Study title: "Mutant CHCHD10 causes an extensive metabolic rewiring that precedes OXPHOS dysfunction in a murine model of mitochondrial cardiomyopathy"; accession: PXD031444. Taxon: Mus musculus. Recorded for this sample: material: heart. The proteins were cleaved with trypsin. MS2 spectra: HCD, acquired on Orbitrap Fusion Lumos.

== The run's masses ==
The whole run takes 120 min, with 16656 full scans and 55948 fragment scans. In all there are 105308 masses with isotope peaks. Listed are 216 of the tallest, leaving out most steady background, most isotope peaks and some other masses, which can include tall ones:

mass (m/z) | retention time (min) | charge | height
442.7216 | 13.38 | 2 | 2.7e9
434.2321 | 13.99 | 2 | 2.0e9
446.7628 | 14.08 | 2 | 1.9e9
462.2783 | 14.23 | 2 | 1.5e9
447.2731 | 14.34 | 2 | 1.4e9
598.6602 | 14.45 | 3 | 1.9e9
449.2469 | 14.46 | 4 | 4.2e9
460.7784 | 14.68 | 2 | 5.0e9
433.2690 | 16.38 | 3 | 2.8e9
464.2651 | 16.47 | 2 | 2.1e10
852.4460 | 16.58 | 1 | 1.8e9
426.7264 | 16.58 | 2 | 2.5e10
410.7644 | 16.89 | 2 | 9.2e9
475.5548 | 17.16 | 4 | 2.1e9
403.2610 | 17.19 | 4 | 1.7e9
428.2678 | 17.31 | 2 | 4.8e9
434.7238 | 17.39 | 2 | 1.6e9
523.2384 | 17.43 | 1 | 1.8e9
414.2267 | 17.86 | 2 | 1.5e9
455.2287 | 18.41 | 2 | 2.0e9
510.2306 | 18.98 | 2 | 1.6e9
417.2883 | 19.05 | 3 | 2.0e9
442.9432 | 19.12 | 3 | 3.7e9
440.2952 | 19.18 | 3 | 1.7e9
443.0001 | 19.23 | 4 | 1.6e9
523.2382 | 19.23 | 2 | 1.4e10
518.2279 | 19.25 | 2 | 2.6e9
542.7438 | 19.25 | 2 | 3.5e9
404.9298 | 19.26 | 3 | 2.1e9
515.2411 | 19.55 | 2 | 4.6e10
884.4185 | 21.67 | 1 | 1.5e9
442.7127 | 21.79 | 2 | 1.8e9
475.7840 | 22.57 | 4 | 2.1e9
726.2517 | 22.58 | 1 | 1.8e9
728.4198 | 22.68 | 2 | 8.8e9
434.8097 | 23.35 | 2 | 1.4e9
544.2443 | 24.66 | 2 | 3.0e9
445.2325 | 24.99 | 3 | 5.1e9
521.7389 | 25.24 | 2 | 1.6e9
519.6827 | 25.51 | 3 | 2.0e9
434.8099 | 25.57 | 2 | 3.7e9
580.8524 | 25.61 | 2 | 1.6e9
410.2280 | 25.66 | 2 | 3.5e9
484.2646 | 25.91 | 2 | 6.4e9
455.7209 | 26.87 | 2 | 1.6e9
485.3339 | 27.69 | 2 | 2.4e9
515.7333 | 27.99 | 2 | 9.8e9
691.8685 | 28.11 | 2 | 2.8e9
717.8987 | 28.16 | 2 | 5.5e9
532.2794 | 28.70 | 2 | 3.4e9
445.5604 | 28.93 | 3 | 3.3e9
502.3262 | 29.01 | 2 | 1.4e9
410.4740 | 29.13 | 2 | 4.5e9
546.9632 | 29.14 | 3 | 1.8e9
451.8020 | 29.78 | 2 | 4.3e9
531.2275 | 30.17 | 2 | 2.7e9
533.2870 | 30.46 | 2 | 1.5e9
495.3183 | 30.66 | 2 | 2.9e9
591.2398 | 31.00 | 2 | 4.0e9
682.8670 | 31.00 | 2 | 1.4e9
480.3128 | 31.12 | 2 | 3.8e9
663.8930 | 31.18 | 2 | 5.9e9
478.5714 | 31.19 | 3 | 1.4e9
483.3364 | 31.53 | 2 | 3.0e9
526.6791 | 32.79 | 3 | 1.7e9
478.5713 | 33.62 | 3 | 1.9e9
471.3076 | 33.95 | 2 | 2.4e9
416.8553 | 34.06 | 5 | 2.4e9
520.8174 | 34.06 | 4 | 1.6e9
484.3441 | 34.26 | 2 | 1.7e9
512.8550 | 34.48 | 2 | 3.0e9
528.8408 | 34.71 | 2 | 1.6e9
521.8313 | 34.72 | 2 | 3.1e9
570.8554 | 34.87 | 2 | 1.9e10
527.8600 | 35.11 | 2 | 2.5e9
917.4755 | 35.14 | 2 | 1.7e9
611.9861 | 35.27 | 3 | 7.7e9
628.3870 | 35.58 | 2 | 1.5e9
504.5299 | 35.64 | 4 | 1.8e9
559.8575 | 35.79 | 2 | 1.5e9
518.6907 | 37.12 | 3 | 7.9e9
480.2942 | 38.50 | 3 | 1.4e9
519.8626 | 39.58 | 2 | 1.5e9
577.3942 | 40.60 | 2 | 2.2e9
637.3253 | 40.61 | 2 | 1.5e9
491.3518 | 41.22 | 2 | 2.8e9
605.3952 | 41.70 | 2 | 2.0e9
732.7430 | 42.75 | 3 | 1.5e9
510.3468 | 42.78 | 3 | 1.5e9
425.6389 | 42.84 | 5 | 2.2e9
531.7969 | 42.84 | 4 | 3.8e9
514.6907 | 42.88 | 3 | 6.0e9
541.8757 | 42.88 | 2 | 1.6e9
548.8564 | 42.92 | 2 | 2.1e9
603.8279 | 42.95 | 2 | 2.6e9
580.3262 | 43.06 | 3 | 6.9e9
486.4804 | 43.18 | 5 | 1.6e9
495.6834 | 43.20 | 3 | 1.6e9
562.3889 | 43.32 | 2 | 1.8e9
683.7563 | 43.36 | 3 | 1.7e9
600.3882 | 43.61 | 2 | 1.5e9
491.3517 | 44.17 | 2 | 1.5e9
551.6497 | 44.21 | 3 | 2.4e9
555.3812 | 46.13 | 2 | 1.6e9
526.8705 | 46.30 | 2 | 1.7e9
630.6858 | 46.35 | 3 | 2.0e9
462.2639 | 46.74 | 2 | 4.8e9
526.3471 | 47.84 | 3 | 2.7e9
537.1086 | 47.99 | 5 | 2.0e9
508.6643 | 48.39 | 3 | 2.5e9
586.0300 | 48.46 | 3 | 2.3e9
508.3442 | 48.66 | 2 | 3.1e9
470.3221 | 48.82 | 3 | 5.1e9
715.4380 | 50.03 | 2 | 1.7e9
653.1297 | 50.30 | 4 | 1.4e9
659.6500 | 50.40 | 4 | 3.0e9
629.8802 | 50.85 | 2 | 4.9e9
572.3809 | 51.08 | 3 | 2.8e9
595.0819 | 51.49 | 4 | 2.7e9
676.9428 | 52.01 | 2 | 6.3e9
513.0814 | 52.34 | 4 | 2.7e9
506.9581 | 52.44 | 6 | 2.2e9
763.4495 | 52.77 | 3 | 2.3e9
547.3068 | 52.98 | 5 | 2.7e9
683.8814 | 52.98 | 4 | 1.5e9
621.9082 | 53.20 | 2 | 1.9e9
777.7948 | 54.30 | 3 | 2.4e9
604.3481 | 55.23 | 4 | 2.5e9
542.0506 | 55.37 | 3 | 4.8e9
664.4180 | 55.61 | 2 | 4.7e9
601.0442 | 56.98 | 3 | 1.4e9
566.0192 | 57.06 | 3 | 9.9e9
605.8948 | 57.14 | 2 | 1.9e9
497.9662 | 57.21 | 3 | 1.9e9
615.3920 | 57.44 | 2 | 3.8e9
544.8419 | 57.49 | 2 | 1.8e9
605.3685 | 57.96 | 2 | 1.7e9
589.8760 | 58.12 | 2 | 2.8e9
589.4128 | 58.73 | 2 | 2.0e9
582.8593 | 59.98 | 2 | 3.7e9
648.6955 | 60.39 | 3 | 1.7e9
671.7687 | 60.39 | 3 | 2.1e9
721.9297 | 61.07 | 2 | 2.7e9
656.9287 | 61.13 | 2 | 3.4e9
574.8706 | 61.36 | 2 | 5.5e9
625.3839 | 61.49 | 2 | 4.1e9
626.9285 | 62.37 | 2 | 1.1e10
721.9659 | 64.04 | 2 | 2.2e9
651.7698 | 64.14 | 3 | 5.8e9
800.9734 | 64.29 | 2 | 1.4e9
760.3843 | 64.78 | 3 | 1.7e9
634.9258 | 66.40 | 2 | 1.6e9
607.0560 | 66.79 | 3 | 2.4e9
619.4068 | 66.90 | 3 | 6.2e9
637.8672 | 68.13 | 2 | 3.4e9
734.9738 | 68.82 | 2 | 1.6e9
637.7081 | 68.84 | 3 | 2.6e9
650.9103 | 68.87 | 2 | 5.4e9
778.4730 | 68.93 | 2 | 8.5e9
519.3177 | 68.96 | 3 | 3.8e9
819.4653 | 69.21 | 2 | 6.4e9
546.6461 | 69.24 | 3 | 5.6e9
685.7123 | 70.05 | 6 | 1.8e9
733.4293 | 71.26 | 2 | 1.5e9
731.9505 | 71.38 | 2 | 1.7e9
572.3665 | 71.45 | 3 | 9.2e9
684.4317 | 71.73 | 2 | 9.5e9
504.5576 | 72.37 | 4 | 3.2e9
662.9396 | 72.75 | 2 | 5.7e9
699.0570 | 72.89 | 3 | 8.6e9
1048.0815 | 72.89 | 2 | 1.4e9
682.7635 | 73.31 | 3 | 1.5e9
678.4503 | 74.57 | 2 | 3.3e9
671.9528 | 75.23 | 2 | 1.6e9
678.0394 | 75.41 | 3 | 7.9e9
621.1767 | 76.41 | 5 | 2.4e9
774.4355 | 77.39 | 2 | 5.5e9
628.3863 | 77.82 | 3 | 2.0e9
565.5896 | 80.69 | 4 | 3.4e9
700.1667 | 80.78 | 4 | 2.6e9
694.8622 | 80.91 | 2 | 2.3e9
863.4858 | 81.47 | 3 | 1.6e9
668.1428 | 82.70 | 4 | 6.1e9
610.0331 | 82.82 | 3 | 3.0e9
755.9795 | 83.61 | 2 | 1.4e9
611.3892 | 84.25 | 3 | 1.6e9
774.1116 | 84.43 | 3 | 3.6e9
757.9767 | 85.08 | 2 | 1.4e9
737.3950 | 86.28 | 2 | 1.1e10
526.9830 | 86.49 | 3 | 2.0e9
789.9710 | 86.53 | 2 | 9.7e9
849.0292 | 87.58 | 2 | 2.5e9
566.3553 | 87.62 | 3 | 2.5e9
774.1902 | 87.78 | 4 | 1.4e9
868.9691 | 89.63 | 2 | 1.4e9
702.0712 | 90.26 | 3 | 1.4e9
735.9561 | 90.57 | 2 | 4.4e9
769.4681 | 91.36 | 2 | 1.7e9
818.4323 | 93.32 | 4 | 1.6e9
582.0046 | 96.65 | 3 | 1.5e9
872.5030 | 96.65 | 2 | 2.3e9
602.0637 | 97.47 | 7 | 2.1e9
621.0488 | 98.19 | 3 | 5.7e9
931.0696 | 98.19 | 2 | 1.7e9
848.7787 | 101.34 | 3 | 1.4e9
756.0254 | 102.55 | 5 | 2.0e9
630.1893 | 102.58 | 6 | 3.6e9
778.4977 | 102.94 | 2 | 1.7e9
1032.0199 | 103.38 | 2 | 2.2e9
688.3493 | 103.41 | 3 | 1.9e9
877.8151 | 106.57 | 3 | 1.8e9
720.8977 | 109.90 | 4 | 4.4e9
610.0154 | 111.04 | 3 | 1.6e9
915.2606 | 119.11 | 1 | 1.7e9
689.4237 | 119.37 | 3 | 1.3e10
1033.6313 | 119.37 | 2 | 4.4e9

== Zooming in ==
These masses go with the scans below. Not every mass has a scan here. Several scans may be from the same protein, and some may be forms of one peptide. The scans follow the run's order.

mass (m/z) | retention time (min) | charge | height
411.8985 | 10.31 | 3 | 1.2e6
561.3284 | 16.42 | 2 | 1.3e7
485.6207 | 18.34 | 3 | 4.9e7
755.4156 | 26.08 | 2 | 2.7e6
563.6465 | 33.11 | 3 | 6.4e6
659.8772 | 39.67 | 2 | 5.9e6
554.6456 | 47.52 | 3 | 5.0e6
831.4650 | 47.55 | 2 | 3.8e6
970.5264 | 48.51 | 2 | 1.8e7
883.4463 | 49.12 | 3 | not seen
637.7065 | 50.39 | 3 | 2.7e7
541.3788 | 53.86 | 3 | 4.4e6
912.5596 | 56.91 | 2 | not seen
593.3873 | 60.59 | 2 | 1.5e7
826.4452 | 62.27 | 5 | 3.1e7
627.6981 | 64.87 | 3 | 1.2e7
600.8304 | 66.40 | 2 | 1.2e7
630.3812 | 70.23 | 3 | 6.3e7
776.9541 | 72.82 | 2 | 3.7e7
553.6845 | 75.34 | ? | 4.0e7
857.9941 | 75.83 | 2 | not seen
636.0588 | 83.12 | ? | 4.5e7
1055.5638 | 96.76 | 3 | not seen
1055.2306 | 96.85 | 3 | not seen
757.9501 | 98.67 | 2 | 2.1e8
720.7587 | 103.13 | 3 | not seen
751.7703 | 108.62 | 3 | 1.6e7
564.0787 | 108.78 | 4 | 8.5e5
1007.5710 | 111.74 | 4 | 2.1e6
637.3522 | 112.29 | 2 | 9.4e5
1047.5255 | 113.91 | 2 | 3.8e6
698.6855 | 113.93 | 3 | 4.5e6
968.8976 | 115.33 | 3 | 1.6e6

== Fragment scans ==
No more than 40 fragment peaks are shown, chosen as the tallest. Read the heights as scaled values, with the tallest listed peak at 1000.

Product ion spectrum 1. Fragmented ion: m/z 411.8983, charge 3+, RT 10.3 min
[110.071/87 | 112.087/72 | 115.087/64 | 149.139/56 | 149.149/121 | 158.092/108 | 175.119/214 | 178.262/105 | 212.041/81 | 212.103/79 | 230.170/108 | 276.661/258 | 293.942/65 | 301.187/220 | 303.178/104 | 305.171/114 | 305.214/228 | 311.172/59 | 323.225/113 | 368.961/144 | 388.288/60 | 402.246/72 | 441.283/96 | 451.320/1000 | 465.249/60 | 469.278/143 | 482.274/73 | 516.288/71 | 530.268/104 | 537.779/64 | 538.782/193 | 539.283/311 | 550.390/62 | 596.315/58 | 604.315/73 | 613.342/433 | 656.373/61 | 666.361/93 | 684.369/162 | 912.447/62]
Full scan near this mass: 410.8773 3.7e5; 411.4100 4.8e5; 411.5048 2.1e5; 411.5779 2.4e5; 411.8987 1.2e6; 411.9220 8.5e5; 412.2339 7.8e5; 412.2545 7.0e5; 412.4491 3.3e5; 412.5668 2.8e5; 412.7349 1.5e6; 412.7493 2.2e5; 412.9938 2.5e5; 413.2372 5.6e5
Putative IDs: {"(+304.21)-C(+57.02)RPNVAGR": "confident, 99%"}
Peak labels: 613.342: y6; 305.214: intact tag; 175.119: y1; 158.092: y1-NH3; 303.178: y3; 604.315: b2-NH3; 402.246: y4; 112.087: imm. R-NH3; 516.288: y5; 465.249: b1; 311.172: b2 2+; 596.315: y6-NH3

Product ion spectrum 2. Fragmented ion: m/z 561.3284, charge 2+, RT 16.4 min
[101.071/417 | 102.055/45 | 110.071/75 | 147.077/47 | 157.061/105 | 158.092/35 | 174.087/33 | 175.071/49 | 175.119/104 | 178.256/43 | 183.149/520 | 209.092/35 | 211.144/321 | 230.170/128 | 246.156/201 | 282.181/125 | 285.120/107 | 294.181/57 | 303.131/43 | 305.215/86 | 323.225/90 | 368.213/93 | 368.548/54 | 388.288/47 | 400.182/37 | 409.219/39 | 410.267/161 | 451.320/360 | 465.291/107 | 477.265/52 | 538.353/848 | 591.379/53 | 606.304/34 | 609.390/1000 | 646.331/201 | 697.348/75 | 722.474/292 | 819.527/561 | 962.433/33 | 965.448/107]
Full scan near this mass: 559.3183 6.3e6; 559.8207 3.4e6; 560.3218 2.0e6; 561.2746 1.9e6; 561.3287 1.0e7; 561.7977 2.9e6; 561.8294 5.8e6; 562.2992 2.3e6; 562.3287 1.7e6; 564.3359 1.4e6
Putative IDs: {"SSQPLASK(+304.21)": "confident, 99%"}
Peak labels: 609.390: y3; 538.353: y2; 819.527: y5; 183.149: internal-PL-CO; 101.071: imm. Q; 451.320: y1; 211.144: internal-PL; 722.474: y4; 410.267: y5 2+; 282.181: internal-PLA; 465.291: y6-H2O 2+; 285.120: b3-H2O; 157.061: b2-H2O; 305.215: intact tag; 591.379: y3-H2O; 175.071: b2; 147.077: a2; 303.131: b3; 400.182: b4

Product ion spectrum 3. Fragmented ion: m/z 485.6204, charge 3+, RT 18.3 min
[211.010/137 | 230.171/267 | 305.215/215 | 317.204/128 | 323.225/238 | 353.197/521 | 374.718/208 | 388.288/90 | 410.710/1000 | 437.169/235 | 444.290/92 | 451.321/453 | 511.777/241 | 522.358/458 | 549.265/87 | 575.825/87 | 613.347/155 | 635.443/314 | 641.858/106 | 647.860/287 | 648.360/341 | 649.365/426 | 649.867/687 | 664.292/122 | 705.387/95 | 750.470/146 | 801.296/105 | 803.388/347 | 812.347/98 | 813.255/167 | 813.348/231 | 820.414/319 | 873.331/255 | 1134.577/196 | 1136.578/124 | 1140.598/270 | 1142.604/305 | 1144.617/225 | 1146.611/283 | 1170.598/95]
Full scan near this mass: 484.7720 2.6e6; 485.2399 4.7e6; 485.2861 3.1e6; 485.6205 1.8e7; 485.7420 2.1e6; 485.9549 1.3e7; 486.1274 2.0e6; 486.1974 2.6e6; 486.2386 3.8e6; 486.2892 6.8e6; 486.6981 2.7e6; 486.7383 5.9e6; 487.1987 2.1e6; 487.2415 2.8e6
Putative IDs: {"(+304.21)-REDDIAK(+304.21)": "confident, 99%"}
Peak labels: 410.710: b4 2+; 353.197: b3 2+; 522.358: y2; 451.321: y1; 803.388: b4-NH3; 820.414: b4; 635.443: y3; 305.215: intact tag; 750.470: y4; 705.387: b3

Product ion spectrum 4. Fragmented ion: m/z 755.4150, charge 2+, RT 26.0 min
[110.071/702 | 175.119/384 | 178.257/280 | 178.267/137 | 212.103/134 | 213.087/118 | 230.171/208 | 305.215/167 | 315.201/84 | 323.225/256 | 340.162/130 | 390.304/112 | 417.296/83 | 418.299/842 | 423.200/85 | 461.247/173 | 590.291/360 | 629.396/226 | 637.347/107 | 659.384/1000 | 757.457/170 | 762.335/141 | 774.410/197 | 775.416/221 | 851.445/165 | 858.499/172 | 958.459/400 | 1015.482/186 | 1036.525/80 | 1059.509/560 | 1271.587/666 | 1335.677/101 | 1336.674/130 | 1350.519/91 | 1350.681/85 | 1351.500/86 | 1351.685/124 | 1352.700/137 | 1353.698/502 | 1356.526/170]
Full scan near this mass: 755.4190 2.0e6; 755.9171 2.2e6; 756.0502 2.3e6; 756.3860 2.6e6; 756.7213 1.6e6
Putative IDs: {"(+304.21)-GSTSVN(+0.98)GQISVR": "probable, 85%"}
Peak labels: 659.384: y6; 175.119: y1; 774.410: y7; 305.215: intact tag; 851.445: b6; 637.347: b4; 1036.525: b8

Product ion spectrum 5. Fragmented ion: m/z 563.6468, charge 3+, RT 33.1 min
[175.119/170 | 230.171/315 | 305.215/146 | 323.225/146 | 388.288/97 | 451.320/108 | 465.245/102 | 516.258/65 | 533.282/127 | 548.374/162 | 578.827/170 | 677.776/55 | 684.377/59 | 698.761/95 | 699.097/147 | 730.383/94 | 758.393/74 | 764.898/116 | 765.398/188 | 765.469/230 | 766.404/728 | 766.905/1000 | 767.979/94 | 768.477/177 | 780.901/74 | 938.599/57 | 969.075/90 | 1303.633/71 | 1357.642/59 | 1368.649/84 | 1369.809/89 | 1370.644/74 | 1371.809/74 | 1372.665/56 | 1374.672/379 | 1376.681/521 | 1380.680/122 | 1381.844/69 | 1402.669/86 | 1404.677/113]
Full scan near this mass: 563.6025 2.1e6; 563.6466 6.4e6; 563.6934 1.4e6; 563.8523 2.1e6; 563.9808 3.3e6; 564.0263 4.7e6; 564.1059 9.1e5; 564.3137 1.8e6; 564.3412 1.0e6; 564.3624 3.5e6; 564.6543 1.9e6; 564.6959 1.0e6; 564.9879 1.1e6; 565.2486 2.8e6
Putative IDs: {"(+304.21)-C(+57.02)VC(+57.02)K(+304.21)PNFR": "probable, 90%"}
Peak labels: 175.119: y1; 578.827: b4 2+; 305.215: intact tag; 533.282: y4; 465.245: b1; 516.258: y4-NH3; 684.377: b6 2+

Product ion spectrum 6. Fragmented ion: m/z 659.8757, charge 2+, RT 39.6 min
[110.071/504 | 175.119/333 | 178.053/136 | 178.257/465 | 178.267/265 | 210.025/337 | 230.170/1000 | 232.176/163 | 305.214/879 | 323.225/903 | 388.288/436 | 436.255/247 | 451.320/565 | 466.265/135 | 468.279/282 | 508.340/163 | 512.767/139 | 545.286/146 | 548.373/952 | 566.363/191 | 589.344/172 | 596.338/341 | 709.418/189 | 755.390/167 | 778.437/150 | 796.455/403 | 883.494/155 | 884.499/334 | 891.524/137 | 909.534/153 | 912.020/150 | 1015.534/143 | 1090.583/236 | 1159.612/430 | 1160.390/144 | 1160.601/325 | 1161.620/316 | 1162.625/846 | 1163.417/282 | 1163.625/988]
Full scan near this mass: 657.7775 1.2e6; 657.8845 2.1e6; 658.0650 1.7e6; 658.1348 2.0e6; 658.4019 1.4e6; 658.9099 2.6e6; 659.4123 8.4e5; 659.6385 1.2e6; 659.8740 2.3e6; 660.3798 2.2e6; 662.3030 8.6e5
Putative IDs: {"(+304.21)-MGGGFGGK(+304.21)": "probable, 90%"}
Peak labels: 305.214: intact tag; 451.320: y1; 436.255: b1; 508.340: y2; 883.494: y7

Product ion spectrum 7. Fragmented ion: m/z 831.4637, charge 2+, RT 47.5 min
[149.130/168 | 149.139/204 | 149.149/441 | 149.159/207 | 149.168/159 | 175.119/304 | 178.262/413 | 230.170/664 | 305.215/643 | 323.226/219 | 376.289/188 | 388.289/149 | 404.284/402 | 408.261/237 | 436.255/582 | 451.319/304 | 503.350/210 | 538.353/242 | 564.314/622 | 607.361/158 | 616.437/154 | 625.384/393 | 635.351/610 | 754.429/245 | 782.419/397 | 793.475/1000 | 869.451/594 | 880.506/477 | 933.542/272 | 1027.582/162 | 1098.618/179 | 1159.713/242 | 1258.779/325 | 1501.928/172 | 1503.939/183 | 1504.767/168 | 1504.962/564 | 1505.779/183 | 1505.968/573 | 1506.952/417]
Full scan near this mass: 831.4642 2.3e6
Putative IDs: {"(+304.21)-MQAFSPASSK(+304.21)": "confident, 99%"}
Peak labels: 793.475: y5; 305.215: intact tag; 564.314: b2; 635.351: b3; 869.451: b5; 436.255: b1; 880.506: y6; 782.419: b4; 625.384: y3; 451.319: y1; 754.429: a4; 538.353: y2; 408.261: a1; 1098.618: y8; 1027.582: y7; 607.361: a3

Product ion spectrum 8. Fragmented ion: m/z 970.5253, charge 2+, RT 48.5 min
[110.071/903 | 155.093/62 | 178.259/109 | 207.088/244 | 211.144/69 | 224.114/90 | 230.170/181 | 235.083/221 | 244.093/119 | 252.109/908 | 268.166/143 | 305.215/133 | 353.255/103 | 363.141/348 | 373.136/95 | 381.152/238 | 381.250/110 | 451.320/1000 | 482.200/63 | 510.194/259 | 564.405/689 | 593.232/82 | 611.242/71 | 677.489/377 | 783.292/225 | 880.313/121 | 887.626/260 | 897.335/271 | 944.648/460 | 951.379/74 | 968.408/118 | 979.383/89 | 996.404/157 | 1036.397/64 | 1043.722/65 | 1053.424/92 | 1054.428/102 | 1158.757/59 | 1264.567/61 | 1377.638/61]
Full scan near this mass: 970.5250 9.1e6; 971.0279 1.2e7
Putative IDs: {"HNEETGDNVGPLIIK(+304.21)": "confident, 99%"}
Peak labels: 451.320: y1; 252.109: b2; 110.071: imm. H; 564.405: y2; 944.648: y6; 677.489: y3; 363.141: b3-H2O; 897.335: b8; 887.626: y5; 510.194: b4; 381.152: b3; 783.292: b7; 235.083: b2-NH3; 996.404: b9; 268.166: internal-GPL; 305.215: intact tag; 880.313: b8-NH3; 244.093: internal-NE; 968.408: a9; 381.250: internal-GPLI; 1054.428: b10 M+1; 373.136: internal-NEE; 1053.424: b10; 224.114: a2; 979.383: b9-NH3; 593.232: b5-H2O; 611.242: b5; 211.144: internal-PL; 1043.722: y7; 1036.397: b10-NH3; 482.200: a4

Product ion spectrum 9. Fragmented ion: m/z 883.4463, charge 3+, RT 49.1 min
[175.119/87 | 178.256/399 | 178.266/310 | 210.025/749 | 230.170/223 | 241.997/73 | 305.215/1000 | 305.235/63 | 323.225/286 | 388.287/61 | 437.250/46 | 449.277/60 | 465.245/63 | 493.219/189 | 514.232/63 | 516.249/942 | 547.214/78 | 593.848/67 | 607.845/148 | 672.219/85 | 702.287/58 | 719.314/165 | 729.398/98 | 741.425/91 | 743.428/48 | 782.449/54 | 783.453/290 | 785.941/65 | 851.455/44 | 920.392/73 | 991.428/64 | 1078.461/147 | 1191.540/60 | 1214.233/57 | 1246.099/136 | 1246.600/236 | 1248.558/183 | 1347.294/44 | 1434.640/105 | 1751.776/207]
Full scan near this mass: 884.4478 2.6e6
Putative IDs: {"(+304.21)-C(+57.02)K(+304.21)PGYWGLSASNPEGC(+57.02)TR": "confident, 99%"}
Peak labels: 305.215: intact tag; 1751.776: y16; 493.219: y4; 1248.558: y12; 719.314: y6; 607.845: b5 2+; 1078.461: y10; 1434.640: y13; 729.398: b7 2+; 175.119: y1; 920.392: y8; 785.941: b8 2+; 991.428: y9; 465.245: b1; 449.277: b2 2+; 1191.540: y11; 702.287: y6-NH3; 437.250: a1

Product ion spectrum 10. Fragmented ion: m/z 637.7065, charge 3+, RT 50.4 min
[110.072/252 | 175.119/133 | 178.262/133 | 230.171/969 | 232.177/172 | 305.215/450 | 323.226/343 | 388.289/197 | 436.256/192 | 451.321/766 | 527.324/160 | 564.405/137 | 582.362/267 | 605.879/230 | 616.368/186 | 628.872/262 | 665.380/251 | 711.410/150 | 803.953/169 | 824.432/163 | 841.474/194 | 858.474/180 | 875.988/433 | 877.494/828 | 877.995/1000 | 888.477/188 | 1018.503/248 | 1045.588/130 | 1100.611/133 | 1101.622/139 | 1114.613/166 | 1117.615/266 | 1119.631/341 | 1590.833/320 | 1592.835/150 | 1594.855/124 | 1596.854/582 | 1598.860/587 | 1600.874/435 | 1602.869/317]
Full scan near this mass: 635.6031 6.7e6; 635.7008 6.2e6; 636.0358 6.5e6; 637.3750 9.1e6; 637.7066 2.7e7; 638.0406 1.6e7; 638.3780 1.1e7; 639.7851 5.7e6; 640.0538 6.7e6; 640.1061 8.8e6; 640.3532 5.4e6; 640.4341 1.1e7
Putative IDs: {"(+304.21)-GK(+304.21)VC(+57.02)FEMK(+304.21)": "confident, 99%"}
Peak labels: 451.321: y1; 305.215: intact tag; 582.362: y2; 665.380: b6 2+; 1018.503: y5; 858.474: y4; 527.324: b4 2+; 711.410: y3

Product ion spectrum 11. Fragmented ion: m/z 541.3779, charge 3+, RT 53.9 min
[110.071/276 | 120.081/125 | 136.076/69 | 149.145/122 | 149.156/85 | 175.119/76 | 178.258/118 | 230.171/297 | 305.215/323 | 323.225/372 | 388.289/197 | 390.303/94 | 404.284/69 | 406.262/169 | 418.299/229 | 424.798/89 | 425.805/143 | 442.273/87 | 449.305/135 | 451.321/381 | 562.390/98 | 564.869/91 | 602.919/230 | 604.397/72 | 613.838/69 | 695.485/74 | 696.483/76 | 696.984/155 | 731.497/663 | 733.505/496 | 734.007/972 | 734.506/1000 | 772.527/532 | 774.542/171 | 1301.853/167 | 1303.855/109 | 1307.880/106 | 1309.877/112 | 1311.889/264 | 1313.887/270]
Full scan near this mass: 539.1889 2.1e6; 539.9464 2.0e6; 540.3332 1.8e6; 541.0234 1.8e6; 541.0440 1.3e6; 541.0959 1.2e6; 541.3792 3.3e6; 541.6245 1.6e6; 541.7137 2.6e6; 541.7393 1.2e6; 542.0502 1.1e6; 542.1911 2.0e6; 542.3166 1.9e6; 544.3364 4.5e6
Putative IDs: no confident match

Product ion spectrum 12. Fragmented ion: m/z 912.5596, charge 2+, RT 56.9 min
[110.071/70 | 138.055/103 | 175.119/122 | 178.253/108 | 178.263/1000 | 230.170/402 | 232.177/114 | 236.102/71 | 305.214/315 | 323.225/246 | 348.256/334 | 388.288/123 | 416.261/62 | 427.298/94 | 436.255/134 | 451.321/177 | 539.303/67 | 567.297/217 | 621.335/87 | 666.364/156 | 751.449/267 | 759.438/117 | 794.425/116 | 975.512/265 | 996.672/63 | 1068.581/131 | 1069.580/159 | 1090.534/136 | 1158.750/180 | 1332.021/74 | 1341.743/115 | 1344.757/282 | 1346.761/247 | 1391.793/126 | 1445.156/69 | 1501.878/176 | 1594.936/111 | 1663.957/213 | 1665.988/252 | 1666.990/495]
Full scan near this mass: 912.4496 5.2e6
Putative IDs: {"(+304.21)-MMVAGFK(+304.21)K(+304.21)": "probable, 90%"}
Peak labels: 305.214: intact tag; 567.297: b2; 1158.750: y5; 451.321: y1; 666.364: b3; 436.255: b1; 794.425: b5; 539.303: a2
Apparently also in the isolation window: (+304.21)-GMQIDTDTLEIQR/2 at m/z 912.48, with 175.119: y1; 416.261: y3; 621.335: b3; 759.438: y6; 975.512: y8; 1090.534: y9

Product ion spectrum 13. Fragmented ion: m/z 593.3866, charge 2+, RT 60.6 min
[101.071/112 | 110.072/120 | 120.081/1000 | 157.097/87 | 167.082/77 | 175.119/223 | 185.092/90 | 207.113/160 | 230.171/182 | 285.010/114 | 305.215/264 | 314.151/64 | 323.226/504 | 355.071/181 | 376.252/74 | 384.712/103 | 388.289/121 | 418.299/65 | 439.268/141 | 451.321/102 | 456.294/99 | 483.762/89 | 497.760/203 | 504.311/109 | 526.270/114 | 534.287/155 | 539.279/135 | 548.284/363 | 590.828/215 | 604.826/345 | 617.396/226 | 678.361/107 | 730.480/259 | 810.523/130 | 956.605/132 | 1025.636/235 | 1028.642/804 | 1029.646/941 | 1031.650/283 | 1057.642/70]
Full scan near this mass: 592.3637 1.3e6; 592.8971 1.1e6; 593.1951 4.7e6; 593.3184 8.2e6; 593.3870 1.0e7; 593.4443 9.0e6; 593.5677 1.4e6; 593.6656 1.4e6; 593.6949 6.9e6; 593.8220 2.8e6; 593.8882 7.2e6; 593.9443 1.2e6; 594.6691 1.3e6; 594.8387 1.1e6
Putative IDs: {"(+304.21)-AGALLPAIR": "probable, 90%"}
Peak labels: 305.215: intact tag; 730.480: b5; 617.396: b4; 175.119: y1; 439.268: y4-NH3; 810.523: y8; 504.311: b3; 456.294: y4; 376.252: b1

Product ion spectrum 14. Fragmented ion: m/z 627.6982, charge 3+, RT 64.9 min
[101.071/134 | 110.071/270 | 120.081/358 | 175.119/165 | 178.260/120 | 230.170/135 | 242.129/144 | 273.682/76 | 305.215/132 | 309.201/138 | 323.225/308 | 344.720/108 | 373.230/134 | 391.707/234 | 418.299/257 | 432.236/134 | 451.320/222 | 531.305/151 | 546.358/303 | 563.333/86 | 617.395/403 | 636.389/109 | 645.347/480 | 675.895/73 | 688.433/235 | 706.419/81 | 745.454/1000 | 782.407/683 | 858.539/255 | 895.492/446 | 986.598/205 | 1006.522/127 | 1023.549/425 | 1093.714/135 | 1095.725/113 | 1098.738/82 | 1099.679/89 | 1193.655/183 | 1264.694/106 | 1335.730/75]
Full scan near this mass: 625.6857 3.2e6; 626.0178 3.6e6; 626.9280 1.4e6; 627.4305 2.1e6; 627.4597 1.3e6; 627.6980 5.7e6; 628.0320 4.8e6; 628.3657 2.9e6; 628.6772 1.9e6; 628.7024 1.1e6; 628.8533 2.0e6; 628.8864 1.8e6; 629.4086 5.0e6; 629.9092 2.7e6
Putative IDs: {"(+304.21)-LQAAGIQLHNVWAR": "confident, 99%"}
Peak labels: 745.454: b5; 782.407: y6; 645.347: y5; 895.492: y7; 1023.549: y8; 617.395: b3; 546.358: b2; 110.071: imm. H; 418.299: b1; 858.539: b6; 688.433: b4; 391.707: y6 2+; 986.598: b7; 1193.655: y10; 175.119: y1; 531.305: y4; 432.236: y3; 101.071: imm. Q; 305.215: intact tag; 1006.522: y8-NH3; 1264.694: y11; 1099.679: b8; 1335.730: y12; 675.895: b10 2+

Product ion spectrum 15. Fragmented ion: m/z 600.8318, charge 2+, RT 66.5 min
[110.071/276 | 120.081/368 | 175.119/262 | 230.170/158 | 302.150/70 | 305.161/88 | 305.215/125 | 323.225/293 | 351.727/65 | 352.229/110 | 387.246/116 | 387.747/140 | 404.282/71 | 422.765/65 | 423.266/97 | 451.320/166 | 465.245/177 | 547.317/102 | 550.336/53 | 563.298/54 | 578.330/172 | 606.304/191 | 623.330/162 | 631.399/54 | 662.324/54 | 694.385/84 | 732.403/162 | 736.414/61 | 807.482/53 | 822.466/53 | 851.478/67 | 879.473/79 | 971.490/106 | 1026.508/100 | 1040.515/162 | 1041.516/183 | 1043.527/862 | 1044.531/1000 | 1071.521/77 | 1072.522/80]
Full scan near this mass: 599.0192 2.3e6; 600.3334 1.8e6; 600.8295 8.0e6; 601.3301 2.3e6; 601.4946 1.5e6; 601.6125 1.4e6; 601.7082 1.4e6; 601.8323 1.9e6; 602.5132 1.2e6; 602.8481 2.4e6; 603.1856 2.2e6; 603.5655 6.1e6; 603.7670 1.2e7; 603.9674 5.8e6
Putative IDs: {"(+304.21)-C(+57.02)LPGFFR": "confident, 99%"}
Peak labels: 120.081: imm. F; 175.119: y1; 606.304: y5-NH3; 465.245: b1; 578.330: b2; 732.403: b4; 623.330: y5; 305.215: intact tag; 305.161: y2-NH3; 879.473: b5; 302.150: internal-PGF; 851.478: a5; 736.414: y6; 550.336: a2

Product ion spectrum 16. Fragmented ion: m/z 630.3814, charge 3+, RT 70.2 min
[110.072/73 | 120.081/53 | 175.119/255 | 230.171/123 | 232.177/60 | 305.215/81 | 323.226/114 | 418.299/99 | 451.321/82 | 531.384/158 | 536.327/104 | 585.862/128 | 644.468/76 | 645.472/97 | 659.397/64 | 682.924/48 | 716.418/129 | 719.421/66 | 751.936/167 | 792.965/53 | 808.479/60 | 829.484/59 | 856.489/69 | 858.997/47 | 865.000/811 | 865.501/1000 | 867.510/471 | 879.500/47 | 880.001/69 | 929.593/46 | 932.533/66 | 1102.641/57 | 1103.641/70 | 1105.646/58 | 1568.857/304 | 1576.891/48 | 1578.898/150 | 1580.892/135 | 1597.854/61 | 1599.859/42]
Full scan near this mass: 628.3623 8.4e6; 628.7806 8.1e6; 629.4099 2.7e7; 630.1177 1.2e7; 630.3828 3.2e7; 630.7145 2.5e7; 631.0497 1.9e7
Putative IDs: {"(+304.21)-GYK(+304.21)NVFNALVR": "confident, 99%"}
Peak labels: 175.119: y1; 751.936: b8 2+; 716.418: b7 2+; 585.862: b5 2+; 536.327: b4 2+; 305.215: intact tag; 932.533: y8; 719.421: y6; 659.397: b6 2+; 808.479: b9 2+; 120.081: imm. F; 682.924: y9 2+

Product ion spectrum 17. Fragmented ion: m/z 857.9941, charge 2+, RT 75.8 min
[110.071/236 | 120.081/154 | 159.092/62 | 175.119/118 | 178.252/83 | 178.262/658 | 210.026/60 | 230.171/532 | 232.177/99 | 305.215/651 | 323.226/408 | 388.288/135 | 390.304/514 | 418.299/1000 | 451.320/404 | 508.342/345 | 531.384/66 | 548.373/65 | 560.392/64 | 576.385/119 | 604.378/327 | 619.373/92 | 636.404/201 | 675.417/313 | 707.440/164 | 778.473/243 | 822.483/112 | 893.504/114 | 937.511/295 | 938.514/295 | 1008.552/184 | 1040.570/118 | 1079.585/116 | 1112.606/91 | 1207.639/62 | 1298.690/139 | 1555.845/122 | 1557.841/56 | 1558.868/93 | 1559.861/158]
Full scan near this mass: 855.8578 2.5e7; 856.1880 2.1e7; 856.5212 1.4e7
Putative IDs: {"(+304.21)-LWAFDAAQGK(+304.21)": "confident, 99%"}
Peak labels: 418.299: b1; 305.215: intact tag; 390.304: a1; 451.320: y1; 508.342: y2; 604.378: b2; 675.417: b3; 938.514: b5 M+1; 937.511: b5; 778.473: y5; 636.404: y3; 1008.552: b6; 707.440: y4; 120.081: imm. F; 576.385: a2; 1040.570: y7; 1079.585: b7; 893.504: y6; 822.483: b4; 619.373: y3-NH3; 1207.639: b8; 159.092: imm. W

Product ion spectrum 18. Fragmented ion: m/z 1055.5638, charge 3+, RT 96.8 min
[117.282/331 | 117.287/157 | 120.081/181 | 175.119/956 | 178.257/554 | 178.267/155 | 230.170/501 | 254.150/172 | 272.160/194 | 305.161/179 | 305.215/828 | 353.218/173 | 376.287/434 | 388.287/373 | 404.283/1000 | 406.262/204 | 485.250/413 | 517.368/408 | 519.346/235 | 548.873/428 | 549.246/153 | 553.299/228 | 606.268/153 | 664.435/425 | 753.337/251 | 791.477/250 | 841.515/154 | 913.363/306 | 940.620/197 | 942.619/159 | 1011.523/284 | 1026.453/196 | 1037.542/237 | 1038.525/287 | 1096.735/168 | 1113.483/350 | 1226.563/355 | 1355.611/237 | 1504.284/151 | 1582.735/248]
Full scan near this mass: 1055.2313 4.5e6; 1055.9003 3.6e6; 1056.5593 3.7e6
Putative IDs: {"(+304.21)-VLFK(+304.21)PGTTEVQELSLC(+57.02)FGGMADR with an M+1 precursor": "confident, 98%"}
Peak labels: 404.283: b1; 175.119: y1; 305.215: intact tag; 376.287: a1; 548.873: b4 2+; 664.435: b3; 517.368: b2; 1226.563: y11; 1113.483: y10; 913.363: y8; 753.337: y7; 791.477: b9 2+; 1582.735: y14; 1355.611: y12; 1026.453: y9; 120.081: imm. F; 1096.735: b4; 549.246: y5; 606.268: y6

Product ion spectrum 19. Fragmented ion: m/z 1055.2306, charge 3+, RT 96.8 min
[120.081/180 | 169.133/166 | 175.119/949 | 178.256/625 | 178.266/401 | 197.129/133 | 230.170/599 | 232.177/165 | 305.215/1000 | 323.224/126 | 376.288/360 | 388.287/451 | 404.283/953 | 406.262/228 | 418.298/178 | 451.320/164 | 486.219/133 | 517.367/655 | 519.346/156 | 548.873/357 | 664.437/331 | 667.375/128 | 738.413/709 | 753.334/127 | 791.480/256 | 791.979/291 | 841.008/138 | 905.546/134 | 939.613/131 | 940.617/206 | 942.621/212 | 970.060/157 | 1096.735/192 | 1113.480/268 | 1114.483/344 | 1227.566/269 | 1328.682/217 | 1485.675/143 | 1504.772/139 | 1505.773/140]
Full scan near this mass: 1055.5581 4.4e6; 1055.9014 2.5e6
Putative IDs: {"(+304.21)-VLFK(+304.21)PGTTEVQELSLC(+57.02)FGGMADR": "probable, 90%"}
Peak labels: 305.215: intact tag; 404.283: b1; 175.119: y1; 517.367: b2; 376.288: a1; 548.873: b4 2+; 1114.483: y10 M+1; 664.437: b3; 791.979: b9 2+ M+1; 1113.480: y10; 791.480: b9 2+; 1096.735: b4; 120.081: imm. F; 841.008: b10 2+; 486.219: internal-EVQE; 753.334: y7

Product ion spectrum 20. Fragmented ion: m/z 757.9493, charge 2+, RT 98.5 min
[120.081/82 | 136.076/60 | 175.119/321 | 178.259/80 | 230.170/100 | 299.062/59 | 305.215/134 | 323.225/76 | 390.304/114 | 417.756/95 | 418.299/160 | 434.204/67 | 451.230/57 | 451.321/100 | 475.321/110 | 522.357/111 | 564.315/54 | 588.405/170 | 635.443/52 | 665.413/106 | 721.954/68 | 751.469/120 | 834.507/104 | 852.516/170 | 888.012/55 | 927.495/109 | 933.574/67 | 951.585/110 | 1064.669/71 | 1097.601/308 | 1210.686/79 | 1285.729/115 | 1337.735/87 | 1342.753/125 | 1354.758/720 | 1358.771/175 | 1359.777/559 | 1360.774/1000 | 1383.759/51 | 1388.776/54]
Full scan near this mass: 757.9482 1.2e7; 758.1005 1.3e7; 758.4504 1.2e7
Putative IDs: {"(+304.21)-LGIYTVLFER": "confident, 99%"}
Peak labels: 175.119: y1; 1097.601: y9; 852.516: b5; 588.405: b3; 418.299: b1; 305.215: intact tag; 751.469: b4; 390.304: a1; 951.585: b6; 475.321: b2; 927.495: y7; 834.507: b5-H2O; 120.081: imm. F; 1064.669: b7; 933.574: b6-H2O; 434.204: y3-NH3; 136.076: imm. Y; 451.230: y3; 564.315: y4

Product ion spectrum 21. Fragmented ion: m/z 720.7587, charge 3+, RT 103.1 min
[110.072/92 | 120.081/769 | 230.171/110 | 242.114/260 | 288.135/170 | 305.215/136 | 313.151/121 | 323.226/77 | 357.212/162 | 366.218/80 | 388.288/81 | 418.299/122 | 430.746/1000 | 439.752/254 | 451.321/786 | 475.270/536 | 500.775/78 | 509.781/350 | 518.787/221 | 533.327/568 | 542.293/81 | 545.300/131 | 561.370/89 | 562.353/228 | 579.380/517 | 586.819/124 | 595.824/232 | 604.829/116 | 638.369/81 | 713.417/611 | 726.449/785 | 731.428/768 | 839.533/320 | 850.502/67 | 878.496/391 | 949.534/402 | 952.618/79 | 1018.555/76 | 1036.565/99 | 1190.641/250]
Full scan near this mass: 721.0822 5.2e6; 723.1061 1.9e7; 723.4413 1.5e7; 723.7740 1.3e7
Putative IDs: {"(+304.21)-LDPTFASATLLFQK(+304.21)": "confident, 99%"}
Peak labels: 451.321: y1; 726.449: y3; 120.081: imm. F; 731.428: b4; 713.417: b4-H2O; 533.327: b2; 579.380: y2; 949.534: b6; 878.496: b5; 839.533: y4; 1190.641: b9-H2O; 562.353: y2-NH3; 305.215: intact tag; 418.299: b1; 1036.565: b7; 561.370: y2-H2O; 952.618: y5; 1018.555: b7-H2O; 850.502: a5

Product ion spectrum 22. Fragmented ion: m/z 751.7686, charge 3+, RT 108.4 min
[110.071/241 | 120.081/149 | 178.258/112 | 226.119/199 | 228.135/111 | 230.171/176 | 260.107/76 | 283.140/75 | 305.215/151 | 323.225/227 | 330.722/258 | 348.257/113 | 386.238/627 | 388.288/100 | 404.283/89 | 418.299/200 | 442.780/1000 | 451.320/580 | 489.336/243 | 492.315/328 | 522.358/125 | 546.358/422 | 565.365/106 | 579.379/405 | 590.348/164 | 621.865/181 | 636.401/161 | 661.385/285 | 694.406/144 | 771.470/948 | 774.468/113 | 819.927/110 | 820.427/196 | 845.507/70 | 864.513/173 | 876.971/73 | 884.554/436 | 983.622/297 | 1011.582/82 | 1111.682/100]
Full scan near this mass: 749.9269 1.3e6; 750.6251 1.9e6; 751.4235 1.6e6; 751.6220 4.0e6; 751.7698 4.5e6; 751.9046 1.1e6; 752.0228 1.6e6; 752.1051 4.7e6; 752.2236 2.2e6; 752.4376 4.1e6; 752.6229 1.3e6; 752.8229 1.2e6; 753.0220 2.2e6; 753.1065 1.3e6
Putative IDs: {"(+304.21)-LAGPQLVQMFIGDGAK(+304.21)": "confident, 99%"}
Peak labels: 771.470: b5; 451.320: y1; 884.554: b6; 546.358: b3; 579.379: y3; 983.622: b7; 489.336: b2; 418.299: b1; 226.119: internal-PQ; 864.513: y6; 305.215: intact tag; 120.081: imm. F; 694.406: y4; 522.358: y2; 228.135: internal-VQ; 1111.682: b8; 1011.582: y7; 260.107: internal-QM; 283.140: internal-GPQ

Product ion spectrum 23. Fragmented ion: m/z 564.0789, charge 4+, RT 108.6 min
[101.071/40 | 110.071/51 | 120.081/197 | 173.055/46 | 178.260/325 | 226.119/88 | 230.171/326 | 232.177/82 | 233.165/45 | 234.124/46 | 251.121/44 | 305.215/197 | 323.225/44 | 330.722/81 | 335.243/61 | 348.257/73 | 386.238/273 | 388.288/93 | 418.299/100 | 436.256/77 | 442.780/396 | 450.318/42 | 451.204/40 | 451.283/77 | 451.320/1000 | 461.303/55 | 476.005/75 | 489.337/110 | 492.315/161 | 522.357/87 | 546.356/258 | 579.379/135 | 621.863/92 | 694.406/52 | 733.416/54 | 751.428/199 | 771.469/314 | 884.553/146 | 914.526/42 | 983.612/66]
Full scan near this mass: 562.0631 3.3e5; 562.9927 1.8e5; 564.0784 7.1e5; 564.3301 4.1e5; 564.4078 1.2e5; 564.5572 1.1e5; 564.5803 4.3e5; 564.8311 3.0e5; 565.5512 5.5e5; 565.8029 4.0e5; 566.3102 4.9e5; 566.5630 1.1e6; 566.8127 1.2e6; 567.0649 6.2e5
The same neutral mass as scan 22, in a different charge state and at about the same time. Recurring here: scan 22's b3, b5, b6, b7, y1, y2, y3 and y4.
Putative IDs: {"(+304.21)-LAGPQLVQMFIGDGAK(+304.21)": "confident, 99%"}
Peak labels: 451.320: y1; 771.469: b5; 546.356: b3; 751.428: y5; 305.215: intact tag; 120.081: imm. F; 884.553: b6; 579.379: y3; 489.337: b2; 418.299: b1; 226.119: internal-PQ; 522.357: y2; 983.612: b7; 733.416: y5-H2O; 694.406: y4; 173.055: internal-GD; 101.071: imm. Q

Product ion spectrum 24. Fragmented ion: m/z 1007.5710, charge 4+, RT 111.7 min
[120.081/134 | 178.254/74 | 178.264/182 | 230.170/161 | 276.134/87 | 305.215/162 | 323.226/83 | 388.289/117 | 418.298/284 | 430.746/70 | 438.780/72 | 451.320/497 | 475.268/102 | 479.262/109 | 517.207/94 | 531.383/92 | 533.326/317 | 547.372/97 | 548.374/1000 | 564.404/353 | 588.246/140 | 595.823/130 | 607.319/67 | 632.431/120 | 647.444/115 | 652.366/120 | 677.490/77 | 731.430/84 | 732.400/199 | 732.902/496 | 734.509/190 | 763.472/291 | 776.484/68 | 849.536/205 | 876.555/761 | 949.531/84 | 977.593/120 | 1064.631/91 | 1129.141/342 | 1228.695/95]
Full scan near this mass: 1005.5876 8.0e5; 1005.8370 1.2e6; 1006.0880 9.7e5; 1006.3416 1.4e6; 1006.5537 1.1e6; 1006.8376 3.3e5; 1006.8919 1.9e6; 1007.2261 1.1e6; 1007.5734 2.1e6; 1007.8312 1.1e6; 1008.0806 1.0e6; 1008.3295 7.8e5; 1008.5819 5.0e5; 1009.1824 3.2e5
Relative to scan 21, the neutral mass is about 1867.00 Da heavier. The peaks in common include scan 21's b1, b2, b4, b6 and y1.
Putative IDs: {"(+304.21)-LDPTFASATLLFQK(+304.21)DPPANVQLFQEVPK(+304.21)": "probable, 90%"}
Peak labels: 548.374: y2; 451.320: y1; 1129.141: b15 2+; 533.326: b2; 418.298: b1; 305.215: intact tag; 120.081: imm. F; 647.444: y3; 479.262: internal-PPANV; 949.531: b6; 731.430: b4; 776.484: y4; 607.319: internal-PPANVQ

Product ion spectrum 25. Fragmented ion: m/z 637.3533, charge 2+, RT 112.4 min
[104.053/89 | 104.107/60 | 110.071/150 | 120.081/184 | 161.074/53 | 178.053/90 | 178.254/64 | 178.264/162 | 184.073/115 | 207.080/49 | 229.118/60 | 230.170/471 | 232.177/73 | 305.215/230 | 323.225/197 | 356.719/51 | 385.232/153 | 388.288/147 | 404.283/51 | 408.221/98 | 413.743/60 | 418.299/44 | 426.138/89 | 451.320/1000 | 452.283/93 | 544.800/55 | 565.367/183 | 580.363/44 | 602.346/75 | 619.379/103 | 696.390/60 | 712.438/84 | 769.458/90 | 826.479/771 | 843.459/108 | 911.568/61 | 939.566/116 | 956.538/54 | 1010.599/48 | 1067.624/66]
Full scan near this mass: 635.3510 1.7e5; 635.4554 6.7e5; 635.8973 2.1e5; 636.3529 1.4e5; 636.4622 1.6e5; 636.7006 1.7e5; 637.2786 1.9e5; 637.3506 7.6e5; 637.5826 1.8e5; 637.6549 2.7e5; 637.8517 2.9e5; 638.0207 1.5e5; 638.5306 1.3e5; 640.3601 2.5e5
Putative IDs: {"(+304.21)-FLFGGLAGMG": "confident, 99%"}
Peak labels: 826.479: b5; 305.215: intact tag; 120.081: imm. F; 565.367: b2; 939.566: b6; 452.283: b1; 769.458: b4; 104.053: imm. M; 712.438: b3; 1067.624: b8; 911.568: a6; 207.080: y2; 1010.599: b7

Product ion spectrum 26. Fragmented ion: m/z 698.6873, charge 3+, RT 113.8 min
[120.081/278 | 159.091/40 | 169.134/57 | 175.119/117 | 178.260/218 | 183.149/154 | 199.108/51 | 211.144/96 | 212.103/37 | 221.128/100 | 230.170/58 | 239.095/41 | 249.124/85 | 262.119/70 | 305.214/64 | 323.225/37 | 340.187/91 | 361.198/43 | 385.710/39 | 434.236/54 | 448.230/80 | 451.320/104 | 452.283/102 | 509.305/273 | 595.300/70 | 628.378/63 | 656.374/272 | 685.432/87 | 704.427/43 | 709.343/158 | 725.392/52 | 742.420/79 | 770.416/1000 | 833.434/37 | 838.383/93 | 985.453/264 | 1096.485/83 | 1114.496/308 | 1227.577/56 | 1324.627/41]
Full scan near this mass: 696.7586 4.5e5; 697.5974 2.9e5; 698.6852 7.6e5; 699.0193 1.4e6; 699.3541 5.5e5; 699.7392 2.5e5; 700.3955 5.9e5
Putative IDs: {"(+304.21)-FGFNPLEFENFSWR": "confident, 99%"}
Peak labels: 770.416: b4; 1114.496: y8; 120.081: imm. F; 509.305: b2; 656.374: b3; 985.453: y7; 709.343: y5; 183.149: internal-PL-CO; 175.119: y1; 452.283: b1; 211.144: internal-PL; 838.383: y6; 340.187: internal-PLE; 1096.485: y8-H2O; 448.230: y3; 742.420: a4; 262.119: internal-FN; 595.300: y4; 305.214: intact tag; 628.378: a3; 1227.577: y9; 361.198: y2; 1324.627: y10; 159.091: imm. W; 212.103: internal-NP

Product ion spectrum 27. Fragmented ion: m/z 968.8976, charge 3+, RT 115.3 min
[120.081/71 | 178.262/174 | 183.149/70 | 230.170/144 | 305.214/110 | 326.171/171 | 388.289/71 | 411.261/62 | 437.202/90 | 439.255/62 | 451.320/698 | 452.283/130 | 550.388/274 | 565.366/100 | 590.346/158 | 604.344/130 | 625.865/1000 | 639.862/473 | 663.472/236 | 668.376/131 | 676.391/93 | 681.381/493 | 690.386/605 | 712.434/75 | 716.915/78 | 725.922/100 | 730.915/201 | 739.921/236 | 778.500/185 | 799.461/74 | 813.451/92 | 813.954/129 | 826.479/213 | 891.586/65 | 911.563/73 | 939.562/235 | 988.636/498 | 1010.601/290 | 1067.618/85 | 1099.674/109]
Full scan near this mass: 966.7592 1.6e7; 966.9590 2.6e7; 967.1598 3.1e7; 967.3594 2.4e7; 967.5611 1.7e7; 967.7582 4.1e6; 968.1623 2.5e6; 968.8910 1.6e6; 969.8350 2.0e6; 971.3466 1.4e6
Relative to scan 25, the neutral mass is about 1630.98 Da heavier. Recurring here: that scan's b1, b2, b3, b5, b6, b7 and b8.
Putative IDs: {"(+304.21)-FLFGGLAGM(+15.99)GATVFVQPLDLVK(+304.21)": "probable, 90%"}
Peak labels: 451.320: y1; 988.636: y6; 1010.601: b7; 550.388: y2; 663.472: y3; 939.562: b6; 826.479: b5; 778.500: y4; 326.171: internal-PLD; 452.283: b1; 305.214: intact tag; 1099.674: y7-NH3; 565.366: b2; 1067.618: b8; 712.434: b3; 911.563: a6; 120.081: imm. F; 891.586: y5; 439.255: internal-PLDL

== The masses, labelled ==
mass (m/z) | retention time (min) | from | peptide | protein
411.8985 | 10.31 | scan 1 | (+304.21)-C(+57.02)RPNVAGR | Lama5
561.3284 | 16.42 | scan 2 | SSQPLASK(+304.21) | Hmga1
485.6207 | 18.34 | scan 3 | (+304.21)-REDDIAK(+304.21) | Xdh
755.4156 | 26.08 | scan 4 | (+304.21)-GSTSVN(+0.98)GQISVR | Lama5
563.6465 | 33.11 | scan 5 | (+304.21)-C(+57.02)VC(+57.02)K(+304.21)PNFR | Lama5
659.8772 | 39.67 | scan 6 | (+304.21)-MGGGFGGK(+304.21) | Xdh
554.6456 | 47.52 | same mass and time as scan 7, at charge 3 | (+304.21)-MQAFSPASSK(+304.21) | Lama5
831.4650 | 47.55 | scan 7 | (+304.21)-MQAFSPASSK(+304.21) | Lama5
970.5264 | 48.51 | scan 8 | HNEETGDNVGPLIIK(+304.21) | Cisd1
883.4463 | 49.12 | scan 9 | (+304.21)-C(+57.02)K(+304.21)PGYWGLSASNPEGC(+57.02)TR | Lama5
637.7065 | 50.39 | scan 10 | (+304.21)-GK(+304.21)VC(+57.02)FEMK(+304.21) | Hnrnpu
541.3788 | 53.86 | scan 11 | not assigned | -
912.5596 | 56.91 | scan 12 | (+304.21)-MMVAGFK(+304.21)K(+304.21) | Hnrnpu
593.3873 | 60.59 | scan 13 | (+304.21)-AGALLPAIR | Lama5
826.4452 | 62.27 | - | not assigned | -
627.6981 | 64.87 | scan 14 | (+304.21)-LQAAGIQLHNVWAR | Lama5
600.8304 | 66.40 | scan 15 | (+304.21)-C(+57.02)LPGFFR | Lama5
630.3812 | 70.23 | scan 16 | (+304.21)-GYK(+304.21)NVFNALVR | Slc25a11
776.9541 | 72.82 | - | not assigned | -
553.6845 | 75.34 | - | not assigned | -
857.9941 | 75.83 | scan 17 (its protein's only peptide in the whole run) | (+304.21)-LWAFDAAQGK(+304.21) | Ambp (rests on one peptide)
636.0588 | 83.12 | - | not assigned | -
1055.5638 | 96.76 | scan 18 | (+304.21)-VLFK(+304.21)PGTTEVQELSLC(+57.02)FGGMADR with an M+1 precursor | Xdh
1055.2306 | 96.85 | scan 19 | (+304.21)-VLFK(+304.21)PGTTEVQELSLC(+57.02)FGGMADR | Xdh
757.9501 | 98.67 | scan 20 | (+304.21)-LGIYTVLFER | Slc25a11
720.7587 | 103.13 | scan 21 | (+304.21)-LDPTFASATLLFQK(+304.21) | Xdh
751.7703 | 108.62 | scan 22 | (+304.21)-LAGPQLVQMFIGDGAK(+304.21) | Psmc3
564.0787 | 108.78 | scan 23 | (+304.21)-LAGPQLVQMFIGDGAK(+304.21) | Psmc3
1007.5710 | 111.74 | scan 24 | (+304.21)-LDPTFASATLLFQK(+304.21)DPPANVQLFQEVPK(+304.21) | Xdh
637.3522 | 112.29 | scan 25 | (+304.21)-FLFGGLAGMG | Slc25a11
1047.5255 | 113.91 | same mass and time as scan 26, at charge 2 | (+304.21)-FGFNPLEFENFSWR | Lama5
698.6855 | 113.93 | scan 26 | (+304.21)-FGFNPLEFENFSWR | Lama5
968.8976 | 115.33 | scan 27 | (+304.21)-FLFGGLAGM(+15.99)GATVFVQPLDLVK(+304.21) | Slc25a11

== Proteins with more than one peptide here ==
- Scans 1, 4, 5, 7, 9, 13, 14, 15 and 26: 9 peptides of Laminin subunit alpha-5 (Lama5, Q61001). These scans cover residues 413-419, 521-528, 764-781, 896-909, 943-954, 1557-1564, 2183-2191, 2474-2483 and 2592-2605 of its 3718 residues.
- Scans 3, 6, 18, 19, 21 and 24: 5 peptides of Xanthine dehydrogenase/oxidase (Xdh, Q00519). These scans cover residues 429-435, 442-464, 541-568 and 797-804 of its 1335 residues.
- Scans 10 and 12: 2 peptides of Heterogeneous nuclear ribonucleoprotein U (Hnrnpu, Q8VEK3). These scans cover residues 308-315 and 513-520 of its 800 residues.
- Scans 16, 20, 25 and 27: 4 peptides of Mitochondrial 2-oxoglutarate/malate carrier protein (Slc25a11, Q9CR62). These scans cover residues 25-46, 99-108 and 160-170 of its 314 residues.